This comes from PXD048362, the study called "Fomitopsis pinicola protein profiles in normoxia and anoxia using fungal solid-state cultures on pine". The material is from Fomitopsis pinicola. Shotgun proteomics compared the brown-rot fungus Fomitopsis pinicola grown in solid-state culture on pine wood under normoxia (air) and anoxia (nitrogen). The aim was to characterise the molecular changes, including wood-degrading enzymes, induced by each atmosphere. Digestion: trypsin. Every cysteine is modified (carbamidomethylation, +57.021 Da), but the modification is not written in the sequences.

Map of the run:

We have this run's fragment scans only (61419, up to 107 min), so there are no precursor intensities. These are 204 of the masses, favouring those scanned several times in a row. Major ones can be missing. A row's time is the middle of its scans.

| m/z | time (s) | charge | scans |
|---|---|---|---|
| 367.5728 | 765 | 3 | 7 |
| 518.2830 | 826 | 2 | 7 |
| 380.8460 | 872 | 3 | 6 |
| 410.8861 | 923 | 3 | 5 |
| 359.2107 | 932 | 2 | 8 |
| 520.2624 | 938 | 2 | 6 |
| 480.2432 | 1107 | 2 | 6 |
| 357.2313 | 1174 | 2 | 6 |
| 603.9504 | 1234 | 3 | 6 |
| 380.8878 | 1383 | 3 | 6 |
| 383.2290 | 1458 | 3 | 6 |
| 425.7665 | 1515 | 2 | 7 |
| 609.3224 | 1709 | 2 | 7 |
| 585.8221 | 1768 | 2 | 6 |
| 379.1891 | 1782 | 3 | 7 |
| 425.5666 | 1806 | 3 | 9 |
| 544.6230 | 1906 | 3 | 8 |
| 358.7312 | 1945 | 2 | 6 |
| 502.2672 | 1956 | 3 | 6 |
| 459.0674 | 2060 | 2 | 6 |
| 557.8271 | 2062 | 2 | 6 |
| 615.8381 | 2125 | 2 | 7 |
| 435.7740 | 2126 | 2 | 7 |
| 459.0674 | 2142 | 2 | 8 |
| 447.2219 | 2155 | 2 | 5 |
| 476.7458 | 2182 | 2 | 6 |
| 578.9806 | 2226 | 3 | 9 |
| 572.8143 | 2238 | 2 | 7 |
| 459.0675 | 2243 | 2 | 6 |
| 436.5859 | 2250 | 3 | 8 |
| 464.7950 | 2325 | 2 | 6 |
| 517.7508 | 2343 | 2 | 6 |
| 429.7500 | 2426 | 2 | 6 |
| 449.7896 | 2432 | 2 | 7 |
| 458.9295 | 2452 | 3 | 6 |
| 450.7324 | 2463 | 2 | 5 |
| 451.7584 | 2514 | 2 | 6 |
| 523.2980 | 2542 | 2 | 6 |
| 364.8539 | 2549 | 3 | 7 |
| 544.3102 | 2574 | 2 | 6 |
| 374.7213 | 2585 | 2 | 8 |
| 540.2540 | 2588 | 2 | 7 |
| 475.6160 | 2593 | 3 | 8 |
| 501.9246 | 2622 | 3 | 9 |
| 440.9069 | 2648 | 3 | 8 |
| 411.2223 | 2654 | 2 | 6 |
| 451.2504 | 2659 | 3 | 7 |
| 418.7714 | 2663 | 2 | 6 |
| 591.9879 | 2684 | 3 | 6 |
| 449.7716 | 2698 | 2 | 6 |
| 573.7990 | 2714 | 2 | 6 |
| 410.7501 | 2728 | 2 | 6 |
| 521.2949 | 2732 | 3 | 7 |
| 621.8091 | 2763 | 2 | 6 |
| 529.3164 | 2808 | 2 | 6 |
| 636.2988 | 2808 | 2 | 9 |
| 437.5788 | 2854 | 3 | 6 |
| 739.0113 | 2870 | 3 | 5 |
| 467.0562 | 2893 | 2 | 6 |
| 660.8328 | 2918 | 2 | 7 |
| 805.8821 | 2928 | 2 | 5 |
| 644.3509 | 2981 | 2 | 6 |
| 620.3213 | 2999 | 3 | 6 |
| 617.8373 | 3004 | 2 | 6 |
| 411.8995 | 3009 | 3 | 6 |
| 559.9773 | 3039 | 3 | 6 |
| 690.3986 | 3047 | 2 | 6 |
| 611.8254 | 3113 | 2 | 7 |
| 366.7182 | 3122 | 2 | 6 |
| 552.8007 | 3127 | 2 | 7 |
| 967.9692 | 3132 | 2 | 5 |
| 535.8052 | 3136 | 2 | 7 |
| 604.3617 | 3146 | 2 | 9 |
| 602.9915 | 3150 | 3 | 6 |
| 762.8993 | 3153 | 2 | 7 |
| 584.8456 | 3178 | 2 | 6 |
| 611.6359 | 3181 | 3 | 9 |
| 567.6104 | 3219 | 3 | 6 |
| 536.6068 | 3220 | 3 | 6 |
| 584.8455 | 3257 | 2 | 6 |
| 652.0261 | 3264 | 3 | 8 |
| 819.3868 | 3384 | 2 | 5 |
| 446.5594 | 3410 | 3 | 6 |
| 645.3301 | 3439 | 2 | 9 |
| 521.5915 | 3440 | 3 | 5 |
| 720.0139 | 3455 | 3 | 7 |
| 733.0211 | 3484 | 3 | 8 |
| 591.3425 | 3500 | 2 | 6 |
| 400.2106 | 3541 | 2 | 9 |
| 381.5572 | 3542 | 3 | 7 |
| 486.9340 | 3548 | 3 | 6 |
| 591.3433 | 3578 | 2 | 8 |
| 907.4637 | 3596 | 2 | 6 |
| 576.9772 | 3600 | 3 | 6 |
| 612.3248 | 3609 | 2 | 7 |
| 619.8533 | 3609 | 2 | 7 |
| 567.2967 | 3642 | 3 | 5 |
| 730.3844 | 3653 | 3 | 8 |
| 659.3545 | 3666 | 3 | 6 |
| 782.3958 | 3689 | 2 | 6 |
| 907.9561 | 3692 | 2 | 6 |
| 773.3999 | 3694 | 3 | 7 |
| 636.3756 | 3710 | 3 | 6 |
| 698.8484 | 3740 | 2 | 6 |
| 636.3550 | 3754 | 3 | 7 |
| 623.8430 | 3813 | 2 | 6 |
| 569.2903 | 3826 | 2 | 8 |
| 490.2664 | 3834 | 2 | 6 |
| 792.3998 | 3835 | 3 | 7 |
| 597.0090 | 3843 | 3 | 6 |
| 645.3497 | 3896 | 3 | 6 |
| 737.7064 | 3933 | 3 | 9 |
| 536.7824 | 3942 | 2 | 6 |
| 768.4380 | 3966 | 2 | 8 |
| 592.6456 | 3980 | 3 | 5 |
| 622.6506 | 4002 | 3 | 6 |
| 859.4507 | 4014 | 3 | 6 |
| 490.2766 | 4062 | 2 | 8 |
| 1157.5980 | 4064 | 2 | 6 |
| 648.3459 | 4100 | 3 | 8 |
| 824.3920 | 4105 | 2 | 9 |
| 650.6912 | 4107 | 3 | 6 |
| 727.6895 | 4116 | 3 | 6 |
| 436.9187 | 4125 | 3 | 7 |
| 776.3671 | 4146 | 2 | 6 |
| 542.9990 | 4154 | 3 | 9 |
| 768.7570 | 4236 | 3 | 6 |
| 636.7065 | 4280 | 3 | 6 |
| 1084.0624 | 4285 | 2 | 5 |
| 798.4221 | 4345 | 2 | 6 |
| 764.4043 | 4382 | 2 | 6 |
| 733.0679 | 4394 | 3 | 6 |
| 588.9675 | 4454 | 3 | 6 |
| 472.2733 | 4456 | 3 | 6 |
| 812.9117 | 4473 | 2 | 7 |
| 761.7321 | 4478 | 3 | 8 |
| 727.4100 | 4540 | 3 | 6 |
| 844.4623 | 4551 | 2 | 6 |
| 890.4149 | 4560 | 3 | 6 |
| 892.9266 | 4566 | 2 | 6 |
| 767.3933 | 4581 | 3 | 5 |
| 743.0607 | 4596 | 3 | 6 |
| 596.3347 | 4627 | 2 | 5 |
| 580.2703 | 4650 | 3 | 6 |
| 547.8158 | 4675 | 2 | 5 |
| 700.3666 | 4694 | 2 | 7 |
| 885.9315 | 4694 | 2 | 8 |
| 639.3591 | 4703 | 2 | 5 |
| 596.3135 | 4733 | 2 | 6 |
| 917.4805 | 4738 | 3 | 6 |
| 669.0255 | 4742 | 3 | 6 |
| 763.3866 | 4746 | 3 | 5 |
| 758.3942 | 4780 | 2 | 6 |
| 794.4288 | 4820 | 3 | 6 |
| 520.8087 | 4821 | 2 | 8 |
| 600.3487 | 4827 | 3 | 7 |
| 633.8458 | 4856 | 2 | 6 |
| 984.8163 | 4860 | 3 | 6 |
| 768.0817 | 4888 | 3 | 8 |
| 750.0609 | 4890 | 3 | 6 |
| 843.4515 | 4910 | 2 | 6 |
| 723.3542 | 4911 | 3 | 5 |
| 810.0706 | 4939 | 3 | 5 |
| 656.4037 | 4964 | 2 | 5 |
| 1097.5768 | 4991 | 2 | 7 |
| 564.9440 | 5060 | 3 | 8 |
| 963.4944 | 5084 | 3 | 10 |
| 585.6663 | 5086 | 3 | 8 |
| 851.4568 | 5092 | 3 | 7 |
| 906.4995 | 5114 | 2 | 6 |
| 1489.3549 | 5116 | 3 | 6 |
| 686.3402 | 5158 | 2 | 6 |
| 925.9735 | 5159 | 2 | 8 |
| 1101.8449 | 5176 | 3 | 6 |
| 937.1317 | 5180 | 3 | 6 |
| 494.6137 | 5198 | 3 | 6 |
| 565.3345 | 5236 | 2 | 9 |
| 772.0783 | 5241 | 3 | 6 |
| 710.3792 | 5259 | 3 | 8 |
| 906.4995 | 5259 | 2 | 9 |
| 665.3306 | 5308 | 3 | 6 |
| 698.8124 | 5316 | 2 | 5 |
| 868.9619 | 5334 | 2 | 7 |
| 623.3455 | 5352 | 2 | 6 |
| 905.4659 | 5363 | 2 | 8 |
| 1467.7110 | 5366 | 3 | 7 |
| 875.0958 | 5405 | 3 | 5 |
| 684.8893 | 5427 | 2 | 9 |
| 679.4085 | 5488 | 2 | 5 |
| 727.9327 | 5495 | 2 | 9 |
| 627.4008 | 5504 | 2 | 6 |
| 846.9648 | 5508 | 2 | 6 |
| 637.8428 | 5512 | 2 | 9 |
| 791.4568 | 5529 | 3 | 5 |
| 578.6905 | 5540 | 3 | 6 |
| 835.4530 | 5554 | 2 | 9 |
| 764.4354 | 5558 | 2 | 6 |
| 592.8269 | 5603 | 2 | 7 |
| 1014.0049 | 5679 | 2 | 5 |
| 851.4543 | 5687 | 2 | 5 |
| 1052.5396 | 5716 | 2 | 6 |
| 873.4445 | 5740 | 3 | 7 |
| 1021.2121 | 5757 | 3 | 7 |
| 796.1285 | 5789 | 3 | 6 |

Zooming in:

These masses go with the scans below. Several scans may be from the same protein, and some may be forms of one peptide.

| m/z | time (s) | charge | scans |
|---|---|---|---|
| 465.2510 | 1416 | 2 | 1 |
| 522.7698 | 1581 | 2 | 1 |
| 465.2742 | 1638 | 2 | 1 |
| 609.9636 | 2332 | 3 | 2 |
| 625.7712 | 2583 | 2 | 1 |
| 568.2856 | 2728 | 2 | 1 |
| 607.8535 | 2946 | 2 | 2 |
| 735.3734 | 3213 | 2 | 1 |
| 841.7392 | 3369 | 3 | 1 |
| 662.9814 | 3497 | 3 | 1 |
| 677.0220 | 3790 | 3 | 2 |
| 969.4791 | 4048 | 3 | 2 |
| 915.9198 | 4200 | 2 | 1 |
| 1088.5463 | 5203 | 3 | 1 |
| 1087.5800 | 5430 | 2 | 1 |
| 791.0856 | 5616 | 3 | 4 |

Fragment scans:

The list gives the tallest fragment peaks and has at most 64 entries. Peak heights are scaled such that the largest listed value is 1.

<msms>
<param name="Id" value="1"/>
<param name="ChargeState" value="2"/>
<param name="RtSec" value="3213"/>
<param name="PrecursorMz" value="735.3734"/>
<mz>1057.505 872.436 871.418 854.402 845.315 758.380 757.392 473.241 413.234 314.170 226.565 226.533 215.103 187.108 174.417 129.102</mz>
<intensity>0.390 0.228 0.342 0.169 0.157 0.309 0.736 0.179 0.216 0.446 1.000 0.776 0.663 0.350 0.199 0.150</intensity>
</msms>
Peak labels: 129.102 (y1-H2O), 187.108 (a2), 215.103 (b2), 314.170 (b3), 413.234 (b4), 757.392 (y7), 854.402 (y8-NH3), 871.418 (y8), 1057.505 (y9)
Best match: DVVVWNPQQEGAK (0.90)
Protein: Glucose-6-phosphate 1-epimerase (FOMPIDRAFT_1157441, S8EGT8, Fomitopsis schrenkii)

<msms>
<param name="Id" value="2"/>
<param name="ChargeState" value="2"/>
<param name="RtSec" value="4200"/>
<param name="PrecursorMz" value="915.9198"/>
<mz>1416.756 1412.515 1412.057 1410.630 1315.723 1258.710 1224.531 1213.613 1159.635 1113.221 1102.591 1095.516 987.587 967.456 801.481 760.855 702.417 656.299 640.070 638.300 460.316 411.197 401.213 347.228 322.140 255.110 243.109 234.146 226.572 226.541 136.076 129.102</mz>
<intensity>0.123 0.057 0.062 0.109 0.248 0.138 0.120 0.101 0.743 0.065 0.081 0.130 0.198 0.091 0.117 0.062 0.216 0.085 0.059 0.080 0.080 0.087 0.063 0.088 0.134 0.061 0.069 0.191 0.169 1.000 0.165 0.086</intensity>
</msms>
Peak labels: 136.076 (imm Y), 322.140 (b3), 967.456 (y9), 1095.516 (y10), 1224.531 (y11), 1410.630 (y12)
Best match: TGYVWEQYDAVTGEGR (0.90)
Protein: Mannosyl-oligosaccharide glucosidase (FOMPIDRAFT_148297, S8EP12, Fomitopsis schrenkii)

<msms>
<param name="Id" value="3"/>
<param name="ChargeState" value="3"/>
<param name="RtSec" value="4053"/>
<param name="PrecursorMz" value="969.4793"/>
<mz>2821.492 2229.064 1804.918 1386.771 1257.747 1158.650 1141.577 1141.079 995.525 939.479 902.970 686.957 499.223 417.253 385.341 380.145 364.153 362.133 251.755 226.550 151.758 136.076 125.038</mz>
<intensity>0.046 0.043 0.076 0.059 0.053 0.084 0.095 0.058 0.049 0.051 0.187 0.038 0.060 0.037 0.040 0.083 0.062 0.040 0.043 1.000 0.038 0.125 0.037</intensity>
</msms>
Peak labels: 136.076 (imm Y), 362.133 (b3-H2O), 364.153 (internal TDF), 380.145 (b3), 417.253 (y3), 902.970 (y16++), 995.525 (y18++), 1141.079 (y20++), 1141.577 (y20++ 13C), 1158.650 (y10), 1386.771 (y12), 1804.918 (y16)
Best match: YTDFVYQNAPGTYEVTSPTNKIE(me)VR (0.30); or YTDFVYQNAPGTYEVTSPTNKIEVR(me) (0.05)
Localization is not certain.
Protein: Glucose-6-phosphate 1-epimerase (FOMPIDRAFT_1157441, S8EGT8, Fomitopsis schrenkii), if the peptide is right

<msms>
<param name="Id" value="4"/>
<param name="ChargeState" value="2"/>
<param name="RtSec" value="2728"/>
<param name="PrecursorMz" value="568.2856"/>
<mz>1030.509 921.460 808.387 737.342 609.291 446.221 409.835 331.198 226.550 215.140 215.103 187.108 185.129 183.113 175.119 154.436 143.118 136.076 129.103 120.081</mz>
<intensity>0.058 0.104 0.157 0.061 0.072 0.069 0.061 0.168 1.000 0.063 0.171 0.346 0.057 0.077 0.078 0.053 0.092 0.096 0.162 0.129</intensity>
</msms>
Peak labels: 129.103 (y1-H2O), 136.076 (imm Y), 185.129 (internal LA), 187.108 (a2), 215.103 (b2), 331.198 (y3), 446.221 (y4), 609.291 (y5), 737.342 (y6), 808.387 (y7), 921.460 (y8)
Best match: DVLAQYDPSK (0.99)
Protein: Mannosyl-oligosaccharide glucosidase (FOMPIDRAFT_148297, S8EP12, Fomitopsis schrenkii)

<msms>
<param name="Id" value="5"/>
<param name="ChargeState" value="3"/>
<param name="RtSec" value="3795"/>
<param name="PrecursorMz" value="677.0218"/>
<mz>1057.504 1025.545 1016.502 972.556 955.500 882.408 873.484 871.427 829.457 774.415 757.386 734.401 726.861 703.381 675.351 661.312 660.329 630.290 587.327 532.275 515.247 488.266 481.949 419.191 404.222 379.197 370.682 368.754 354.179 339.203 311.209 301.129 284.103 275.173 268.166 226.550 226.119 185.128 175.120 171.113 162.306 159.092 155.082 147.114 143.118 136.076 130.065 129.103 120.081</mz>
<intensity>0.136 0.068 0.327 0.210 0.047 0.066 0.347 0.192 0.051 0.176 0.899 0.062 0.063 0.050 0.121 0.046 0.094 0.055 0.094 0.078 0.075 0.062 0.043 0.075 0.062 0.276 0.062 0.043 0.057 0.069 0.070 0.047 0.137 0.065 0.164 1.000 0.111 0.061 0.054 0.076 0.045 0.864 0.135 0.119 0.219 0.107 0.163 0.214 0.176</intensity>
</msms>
Compared with scan 1, this peptide measures about 559.31 Da heavier. Shared peaks include scan 1's y7, y8 and y9. Moved by the same mass: scan 1's b2 to 774.415 (b7 here), b3 to 873.484 (b8 here), b4 to 972.556 (b9 here).
Peak labels: 120.081 (imm F), 129.103 (y1-H2O), 143.118 (a2), 147.114 (y1), 159.092 (imm W), 171.113 (b2), 226.119 (internal PQ), 275.173 (y3), 301.129 (internal WN), 354.179 (internal PQQ), 370.682 (y7-NH3++), 379.197 (y7++), 515.247 (y5-NH3), 532.275 (y5), 660.329 (y6), 675.351 (b6), 726.861 (y13-NH3++), 757.386 (y7), 774.415 (b7), 871.427 (y8), 873.484 (b8), 972.556 (b9), 1057.504 (y9)
Best match: AVNFKDVVVWNPQQEGAK (0.99)
Protein: Glucose-6-phosphate 1-epimerase (FOMPIDRAFT_1157441, S8EGT8, Fomitopsis schrenkii)

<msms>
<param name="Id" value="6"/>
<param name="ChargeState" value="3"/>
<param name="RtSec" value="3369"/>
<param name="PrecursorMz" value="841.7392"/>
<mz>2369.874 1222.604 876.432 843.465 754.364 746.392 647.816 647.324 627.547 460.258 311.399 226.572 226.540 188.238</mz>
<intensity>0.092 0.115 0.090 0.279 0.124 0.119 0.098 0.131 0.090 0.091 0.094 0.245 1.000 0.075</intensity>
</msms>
Peak labels: 647.324 (y6), 746.392 (y7), 754.364 (b6), 876.432 (y16-H2O++)
Best match: KYTDFVYQNAPGTYEVTSPTNK (0.60)
Protein: Glucose-6-phosphate 1-epimerase (FOMPIDRAFT_1157441, S8EGT8, Fomitopsis schrenkii), if the peptide is right

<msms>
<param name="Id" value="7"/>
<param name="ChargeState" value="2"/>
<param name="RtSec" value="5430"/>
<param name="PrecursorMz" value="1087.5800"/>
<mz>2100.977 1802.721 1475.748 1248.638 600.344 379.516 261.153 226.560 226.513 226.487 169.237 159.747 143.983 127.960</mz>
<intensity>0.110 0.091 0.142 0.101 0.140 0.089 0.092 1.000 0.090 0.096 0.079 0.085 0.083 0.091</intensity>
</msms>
Peak labels: 261.153 (y2), 600.344 (b6), 1248.638 (y11), 1475.748 (y14)
Best match: AITSNLVGGIGYFYGTSIVNK (0.60)
Protein: Mannosyl-oligosaccharide glucosidase (FOMPIDRAFT_148297, S8EP12, Fomitopsis schrenkii), if the peptide is right

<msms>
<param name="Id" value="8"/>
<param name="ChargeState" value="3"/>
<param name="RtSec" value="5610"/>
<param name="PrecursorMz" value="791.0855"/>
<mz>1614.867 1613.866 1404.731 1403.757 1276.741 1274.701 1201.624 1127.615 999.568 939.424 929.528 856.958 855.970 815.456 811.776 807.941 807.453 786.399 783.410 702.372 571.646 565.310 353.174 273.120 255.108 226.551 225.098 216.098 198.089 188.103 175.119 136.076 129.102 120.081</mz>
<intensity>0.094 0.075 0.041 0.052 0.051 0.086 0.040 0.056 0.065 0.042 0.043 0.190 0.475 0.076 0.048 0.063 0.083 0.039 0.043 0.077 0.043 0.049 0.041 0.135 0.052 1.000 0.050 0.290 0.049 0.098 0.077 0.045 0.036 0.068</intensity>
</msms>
Peak labels: 120.081 (imm F), 136.076 (imm Y), 175.119 (y1), 188.103 (a2), 198.089 (b2-H2O), 216.098 (b2), 255.108 (b3-H2O), 273.120 (b3), 565.310 (y4), 702.372 (y5), 807.453 (y13++), 815.456 (y6), 855.970 (y14++), 999.568 (y8), 1127.615 (y9), 1274.701 (y10), 1403.757 (y11), 1613.866 (y13), 1614.867 (y13 13C)
Best match: NTGLSTSPPLEFQALLHNYIR (0.99)
Protein: Glucose-6-phosphate 1-epimerase (FOMPIDRAFT_1157441, S8EGT8, Fomitopsis schrenkii)

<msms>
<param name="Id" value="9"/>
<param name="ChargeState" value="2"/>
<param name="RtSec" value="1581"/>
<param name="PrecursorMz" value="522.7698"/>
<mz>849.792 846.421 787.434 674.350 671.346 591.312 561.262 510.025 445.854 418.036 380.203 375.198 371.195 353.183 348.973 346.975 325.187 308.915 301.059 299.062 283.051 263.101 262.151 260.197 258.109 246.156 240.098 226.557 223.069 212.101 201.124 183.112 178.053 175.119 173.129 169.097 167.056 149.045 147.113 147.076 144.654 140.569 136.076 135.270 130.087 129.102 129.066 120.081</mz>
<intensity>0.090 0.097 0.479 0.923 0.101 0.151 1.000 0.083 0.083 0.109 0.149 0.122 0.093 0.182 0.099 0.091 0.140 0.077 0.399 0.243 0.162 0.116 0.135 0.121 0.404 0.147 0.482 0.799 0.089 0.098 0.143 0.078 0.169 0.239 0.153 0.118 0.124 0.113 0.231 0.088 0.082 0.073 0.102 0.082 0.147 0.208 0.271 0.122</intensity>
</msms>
Peak labels: 175.119 (y1), 240.098 (b2-H2O), 246.156 (y2), 258.109 (b2), 353.183 (b3-H2O), 371.195 (b3), 375.198 (y3), 561.262 (y5), 674.350 (y6), 787.434 (y7)
Best match: EQILGEEAR (0.99)
Protein: Mannosyl-oligosaccharide glucosidase (FOMPIDRAFT_148297, S8EP12, Fomitopsis schrenkii)

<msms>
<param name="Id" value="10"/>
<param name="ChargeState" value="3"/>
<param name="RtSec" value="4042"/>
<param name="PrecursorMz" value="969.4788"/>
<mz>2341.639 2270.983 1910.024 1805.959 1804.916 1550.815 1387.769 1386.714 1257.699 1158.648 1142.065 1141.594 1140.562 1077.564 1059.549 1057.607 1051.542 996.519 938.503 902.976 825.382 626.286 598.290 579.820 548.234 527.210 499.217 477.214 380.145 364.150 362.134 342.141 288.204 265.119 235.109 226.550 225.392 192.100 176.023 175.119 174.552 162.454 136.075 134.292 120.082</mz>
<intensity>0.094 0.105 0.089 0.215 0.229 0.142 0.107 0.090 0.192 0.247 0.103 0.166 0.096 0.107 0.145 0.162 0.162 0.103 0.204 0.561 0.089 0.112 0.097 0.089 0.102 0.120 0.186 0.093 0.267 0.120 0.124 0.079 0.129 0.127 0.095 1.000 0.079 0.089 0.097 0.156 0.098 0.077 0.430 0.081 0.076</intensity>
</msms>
Peak labels: 120.082 (imm F), 136.075 (imm Y), 175.119 (y1), 265.119 (b2), 362.134 (b3-H2O), 364.150 (internal TDF), 380.145 (b3), 499.217 (a4), 527.210 (b4), 548.234 (internal PGTYE), 579.820 (y10++), 598.290 (a5), 626.286 (b5), 902.976 (y16++), 938.503 (y17++), 1057.607 (y9), 1059.549 (y19++), 1158.648 (y10), 1257.699 (y11), 1804.916 (y16)
Best match: YTDFVYQNAPGTYEVTSPTNKIE(me)VR (0.20); or YTDFVYQNAPGTYEVTSPTNK(me)IEVR (0.10)
Localization is not certain.
Protein: Glucose-6-phosphate 1-epimerase (FOMPIDRAFT_1157441, S8EGT8, Fomitopsis schrenkii), if the peptide is right

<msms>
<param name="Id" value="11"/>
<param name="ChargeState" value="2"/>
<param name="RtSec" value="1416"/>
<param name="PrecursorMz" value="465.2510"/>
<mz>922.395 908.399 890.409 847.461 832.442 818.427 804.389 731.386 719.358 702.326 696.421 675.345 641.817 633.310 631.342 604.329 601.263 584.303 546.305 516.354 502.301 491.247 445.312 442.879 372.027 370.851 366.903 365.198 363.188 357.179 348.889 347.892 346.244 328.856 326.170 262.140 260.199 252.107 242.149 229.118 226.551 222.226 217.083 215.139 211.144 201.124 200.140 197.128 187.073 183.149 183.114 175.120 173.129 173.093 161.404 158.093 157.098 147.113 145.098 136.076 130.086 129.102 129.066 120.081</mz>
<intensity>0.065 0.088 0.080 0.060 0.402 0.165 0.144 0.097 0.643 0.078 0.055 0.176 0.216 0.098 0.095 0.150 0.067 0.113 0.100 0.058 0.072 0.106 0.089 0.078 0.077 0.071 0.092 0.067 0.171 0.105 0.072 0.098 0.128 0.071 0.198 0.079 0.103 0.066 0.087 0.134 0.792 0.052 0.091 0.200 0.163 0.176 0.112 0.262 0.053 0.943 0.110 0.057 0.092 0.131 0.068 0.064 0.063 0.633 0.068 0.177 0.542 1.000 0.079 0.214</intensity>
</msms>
Peak labels: 129.102 (y1-H2O), 130.086 (y1-NH3), 147.113 (y1), 183.149 (a2), 211.144 (b2), 262.140 (y2), 326.170 (b3), 357.179 (internal DLQ), 363.188 (y3), 491.247 (y4), 604.329 (y5), 702.326 (y6-NH3), 719.358 (y6), 832.442 (y7)
Best match: PIDLQTDK (0.99)
Protein: Glucose-6-phosphate 1-epimerase (FOMPIDRAFT_1157441, S8EGT8, Fomitopsis schrenkii)
Another precursor seems to contribute: FRLEEEAAVAKK, 3+, precursor 464.26. Ions: 346.244 (y3), 445.312 (y4), 516.354 (y5), 546.305 (b4), 675.345 (b5), 804.389 (b6)

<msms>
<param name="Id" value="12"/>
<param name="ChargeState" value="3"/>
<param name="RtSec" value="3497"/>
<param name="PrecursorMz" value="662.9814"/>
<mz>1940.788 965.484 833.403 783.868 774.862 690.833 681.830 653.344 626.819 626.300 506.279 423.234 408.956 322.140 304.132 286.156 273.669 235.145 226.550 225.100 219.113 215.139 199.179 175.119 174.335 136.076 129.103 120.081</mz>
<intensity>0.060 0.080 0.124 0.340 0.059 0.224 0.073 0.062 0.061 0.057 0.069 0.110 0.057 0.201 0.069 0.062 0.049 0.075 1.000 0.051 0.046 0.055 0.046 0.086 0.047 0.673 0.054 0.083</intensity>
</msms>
Peak labels: 136.076 (imm Y), 175.119 (y1), 286.156 (internal VW), 304.132 (b3-H2O), 322.140 (b3), 423.234 (y8++), 681.830 (y12-H2O++), 690.833 (y12++), 774.862 (y13-H2O++), 783.868 (y13++), 833.403 (y14++)
Best match: TGYVWEQYDAVTGEGRR (0.90)
Protein: Mannosyl-oligosaccharide glucosidase (FOMPIDRAFT_148297, S8EP12, Fomitopsis schrenkii)

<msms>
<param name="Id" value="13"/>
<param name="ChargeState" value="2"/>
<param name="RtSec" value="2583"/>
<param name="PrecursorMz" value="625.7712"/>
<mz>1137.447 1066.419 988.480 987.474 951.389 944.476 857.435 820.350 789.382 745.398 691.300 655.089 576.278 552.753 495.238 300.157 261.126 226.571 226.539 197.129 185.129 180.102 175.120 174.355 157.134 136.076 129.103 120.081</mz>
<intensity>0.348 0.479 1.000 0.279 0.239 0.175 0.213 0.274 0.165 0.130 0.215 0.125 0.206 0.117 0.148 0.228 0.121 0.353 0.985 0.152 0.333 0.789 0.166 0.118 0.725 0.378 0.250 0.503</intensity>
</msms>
Peak labels: 129.103 (y1-H2O), 157.134 (a2), 185.129 (b2), 300.157 (b3), 576.278 (y5), 691.300 (y6), 820.350 (y7), 951.389 (y8), 1066.419 (y9), 1137.447 (y10)
Best match: IADMEDGGWEK (0.99)
Protein: Glucose-6-phosphate 1-epimerase (FOMPIDRAFT_1157441, S8EGT8, Fomitopsis schrenkii)

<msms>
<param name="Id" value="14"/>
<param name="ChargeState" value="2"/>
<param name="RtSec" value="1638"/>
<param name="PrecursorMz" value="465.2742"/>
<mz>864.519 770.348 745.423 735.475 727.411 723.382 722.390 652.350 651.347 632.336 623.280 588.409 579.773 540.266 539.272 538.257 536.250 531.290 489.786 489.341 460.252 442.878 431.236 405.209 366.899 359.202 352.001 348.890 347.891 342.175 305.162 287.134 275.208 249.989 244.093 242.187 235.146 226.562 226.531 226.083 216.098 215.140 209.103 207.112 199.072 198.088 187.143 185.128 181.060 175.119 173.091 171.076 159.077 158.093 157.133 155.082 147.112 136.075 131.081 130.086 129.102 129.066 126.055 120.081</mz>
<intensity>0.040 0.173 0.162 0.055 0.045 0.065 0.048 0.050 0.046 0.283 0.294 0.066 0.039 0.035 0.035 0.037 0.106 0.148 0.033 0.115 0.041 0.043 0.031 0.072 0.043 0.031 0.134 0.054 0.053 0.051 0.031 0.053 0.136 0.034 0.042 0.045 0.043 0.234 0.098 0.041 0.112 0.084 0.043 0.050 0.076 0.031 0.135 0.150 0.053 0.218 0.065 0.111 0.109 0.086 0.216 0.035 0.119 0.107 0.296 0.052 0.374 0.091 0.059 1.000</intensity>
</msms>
Peak labels: 157.133 (a2), 158.093 (y1-NH3), 175.119 (y1), 185.128 (b2), 342.175 (y3-NH3), 359.202 (y3), 460.252 (y4), 531.290 (y5), 632.336 (y6), 727.411 (y7-H2O), 745.423 (y7)
Best match: ALLTATPSR (0.99)
Protein: Mannosyl-oligosaccharide glucosidase (FOMPIDRAFT_148297, S8EP12, Fomitopsis schrenkii)
Another precursor seems to contribute: TNAENEFVTIKK, 3+, precursor 465.25. Ions: 147.112 (y1), 216.098 (b2), 275.208 (y2), 287.134 (b3), 489.341 (y4), 588.409 (y5), 735.475 (y6), 864.519 (y7)

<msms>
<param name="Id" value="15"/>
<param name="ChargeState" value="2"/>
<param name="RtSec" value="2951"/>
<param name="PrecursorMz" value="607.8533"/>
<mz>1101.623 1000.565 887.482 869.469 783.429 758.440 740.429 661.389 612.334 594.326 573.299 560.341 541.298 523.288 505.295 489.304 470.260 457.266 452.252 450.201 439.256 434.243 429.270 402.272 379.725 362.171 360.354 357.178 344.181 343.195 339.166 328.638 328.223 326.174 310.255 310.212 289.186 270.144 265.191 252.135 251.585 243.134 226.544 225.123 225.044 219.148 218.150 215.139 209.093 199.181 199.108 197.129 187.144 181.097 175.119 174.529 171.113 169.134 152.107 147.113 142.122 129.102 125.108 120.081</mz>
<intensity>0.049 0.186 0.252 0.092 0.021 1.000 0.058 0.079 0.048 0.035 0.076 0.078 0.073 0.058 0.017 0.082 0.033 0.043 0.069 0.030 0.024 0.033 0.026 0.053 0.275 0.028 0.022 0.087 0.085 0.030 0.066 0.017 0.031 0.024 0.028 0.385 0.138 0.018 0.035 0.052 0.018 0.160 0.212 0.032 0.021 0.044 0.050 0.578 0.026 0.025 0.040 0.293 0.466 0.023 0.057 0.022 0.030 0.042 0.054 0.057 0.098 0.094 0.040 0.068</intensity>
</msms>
Peak labels: 129.102 (y1-H2O), 147.113 (y1), 171.113 (internal PT-CO), 181.097 (internal PT-H2O), 187.144 (a2), 197.129 (b2-H2O), 199.108 (internal PT), 215.139 (b2), 218.150 (y2), 225.123 (internal LE-H2O), 243.134 (internal LE), 252.135 (internal PTA-H2O), 270.144 (internal PTA), 289.186 (y3), 310.212 (b3-H2O), 328.223 (b3), 343.195 (internal ASIA), 344.181 (internal TLE), 357.178 (internal PTAS), 379.725 (y8++), 402.272 (y4), 429.270 (a4), 439.256 (b4-H2O), 457.266 (b4), 470.260 (internal PTASI), 489.304 (y5), 541.298 (internal PTASIA), 560.341 (y6), 661.389 (y7), 740.429 (y8-H2O), 758.440 (y8), 869.469 (y9-H2O), 887.482 (y9), 1000.565 (y10), 1101.623 (y11)
Best match: LTLEPTASIAAK (0.99)
Protein: Glucose-6-phosphate 1-epimerase (FOMPIDRAFT_1157441, S8EGT8, Fomitopsis schrenkii)

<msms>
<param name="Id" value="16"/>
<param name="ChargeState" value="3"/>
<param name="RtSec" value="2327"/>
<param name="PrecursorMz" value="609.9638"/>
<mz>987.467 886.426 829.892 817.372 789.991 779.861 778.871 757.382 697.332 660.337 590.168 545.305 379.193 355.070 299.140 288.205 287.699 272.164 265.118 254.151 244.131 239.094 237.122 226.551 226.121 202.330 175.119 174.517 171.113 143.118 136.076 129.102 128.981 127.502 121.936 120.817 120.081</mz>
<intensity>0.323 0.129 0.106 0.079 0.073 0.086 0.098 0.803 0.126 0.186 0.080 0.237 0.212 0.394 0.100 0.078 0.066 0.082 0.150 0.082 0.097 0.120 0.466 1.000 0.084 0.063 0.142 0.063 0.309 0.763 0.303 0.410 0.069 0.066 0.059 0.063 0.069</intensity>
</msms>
Peak labels: 136.076 (imm Y), 143.118 (a2), 171.113 (b2), 175.119 (y1), 237.122 (internal TY-CO), 244.131 (internal DK), 254.151 (b3-H2O), 265.118 (internal TY), 272.164 (b3), 288.205 (y2), 379.193 (y6++), 545.305 (y4), 660.337 (y5), 697.332 (y11++), 757.382 (y6), 778.871 (y12++), 886.426 (y7), 987.467 (y8)
Best match: GLTYYDKTEPDEQLR (0.99)
Protein: Glucose-6-phosphate 1-epimerase (FOMPIDRAFT_1157441, S8EGT8, Fomitopsis schrenkii)

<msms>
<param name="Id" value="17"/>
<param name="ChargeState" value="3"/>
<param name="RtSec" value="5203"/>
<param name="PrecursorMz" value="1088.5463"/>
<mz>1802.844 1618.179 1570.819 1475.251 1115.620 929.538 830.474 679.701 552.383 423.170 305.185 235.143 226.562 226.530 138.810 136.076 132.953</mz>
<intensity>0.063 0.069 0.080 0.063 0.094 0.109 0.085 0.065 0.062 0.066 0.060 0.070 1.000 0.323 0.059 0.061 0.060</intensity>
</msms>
Peak labels: 136.076 (imm Y), 235.143 (a2), 305.185 (y3), 423.170 (b3), 830.474 (y8), 929.538 (y9), 1115.620 (y10), 1570.819 (y15)
Best match: YVCVEPGYVHGFATLPAGETWVGQQVLSAK (0.60)
Protein: Glucose-6-phosphate 1-epimerase (FOMPIDRAFT_1157441, S8EGT8, Fomitopsis schrenkii), if the peptide is right

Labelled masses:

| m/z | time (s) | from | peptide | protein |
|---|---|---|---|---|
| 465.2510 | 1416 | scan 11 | PIDLQTDK | Glucose-6-phosphate 1-epimerase (S8EGT8) |
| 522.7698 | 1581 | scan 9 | EQILGEEAR | Mannosyl-oligosaccharide glucosidase (S8EP12) |
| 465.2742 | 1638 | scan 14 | ALLTATPSR | Mannosyl-oligosaccharide glucosidase (S8EP12) |
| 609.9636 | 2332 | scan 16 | GLTYYDKTEPDEQLR | Glucose-6-phosphate 1-epimerase (S8EGT8) |
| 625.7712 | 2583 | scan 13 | IADMEDGGWEK | Glucose-6-phosphate 1-epimerase (S8EGT8) |
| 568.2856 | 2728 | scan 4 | DVLAQYDPSK | Mannosyl-oligosaccharide glucosidase (S8EP12) |
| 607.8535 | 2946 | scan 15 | LTLEPTASIAAK | Glucose-6-phosphate 1-epimerase (S8EGT8) |
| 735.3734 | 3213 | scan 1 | DVVVWNPQQEGAK | Glucose-6-phosphate 1-epimerase (S8EGT8) |
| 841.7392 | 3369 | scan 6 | KYTDFVYQNAPGTYEVTSPTNK (uncertain) | Glucose-6-phosphate 1-epimerase (S8EGT8), if the peptide is right |
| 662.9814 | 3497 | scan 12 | TGYVWEQYDAVTGEGRR | Mannosyl-oligosaccharide glucosidase (S8EP12) |
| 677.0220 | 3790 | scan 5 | AVNFKDVVVWNPQQEGAK | Glucose-6-phosphate 1-epimerase (S8EGT8) |
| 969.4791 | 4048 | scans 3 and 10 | YTDFVYQNAPGTYEVTSPTNKIE(me)VR (only a guess) | Glucose-6-phosphate 1-epimerase (S8EGT8), if the peptide is right |
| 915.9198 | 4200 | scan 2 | TGYVWEQYDAVTGEGR | Mannosyl-oligosaccharide glucosidase (S8EP12) |
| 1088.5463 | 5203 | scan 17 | YVCVEPGYVHGFATLPAGETWVGQQVLSAK (uncertain) | Glucose-6-phosphate 1-epimerase (S8EGT8), if the peptide is right |
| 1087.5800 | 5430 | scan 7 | AITSNLVGGIGYFYGTSIVNK (uncertain) | Mannosyl-oligosaccharide glucosidase (S8EP12), if the peptide is right |
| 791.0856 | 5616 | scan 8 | NTGLSTSPPLEFQALLHNYIR | Glucose-6-phosphate 1-epimerase (S8EGT8) |

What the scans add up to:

- Scans 1, 5, 8, 11, 13, 15 and 16: 7 peptides of Glucose-6-phosphate 1-epimerase (FOMPIDRAFT_1157441, S8EGT8, Fomitopsis schrenkii). These scans cover residues 2-9, 110-121, 147-167, 180-194 and 233-261 of its 292 residues. Scans 3, 6, 10 and 17 may belong here too.
- Scans 2, 4, 9, 12 and 14: 5 peptides of Mannosyl-oligosaccharide glucosidase (FOMPIDRAFT_148297, S8EP12, Fomitopsis schrenkii). These scans cover residues 233-242, 384-392, 438-446 and 765-781 of its 800 residues. Scan 7 may belong here too.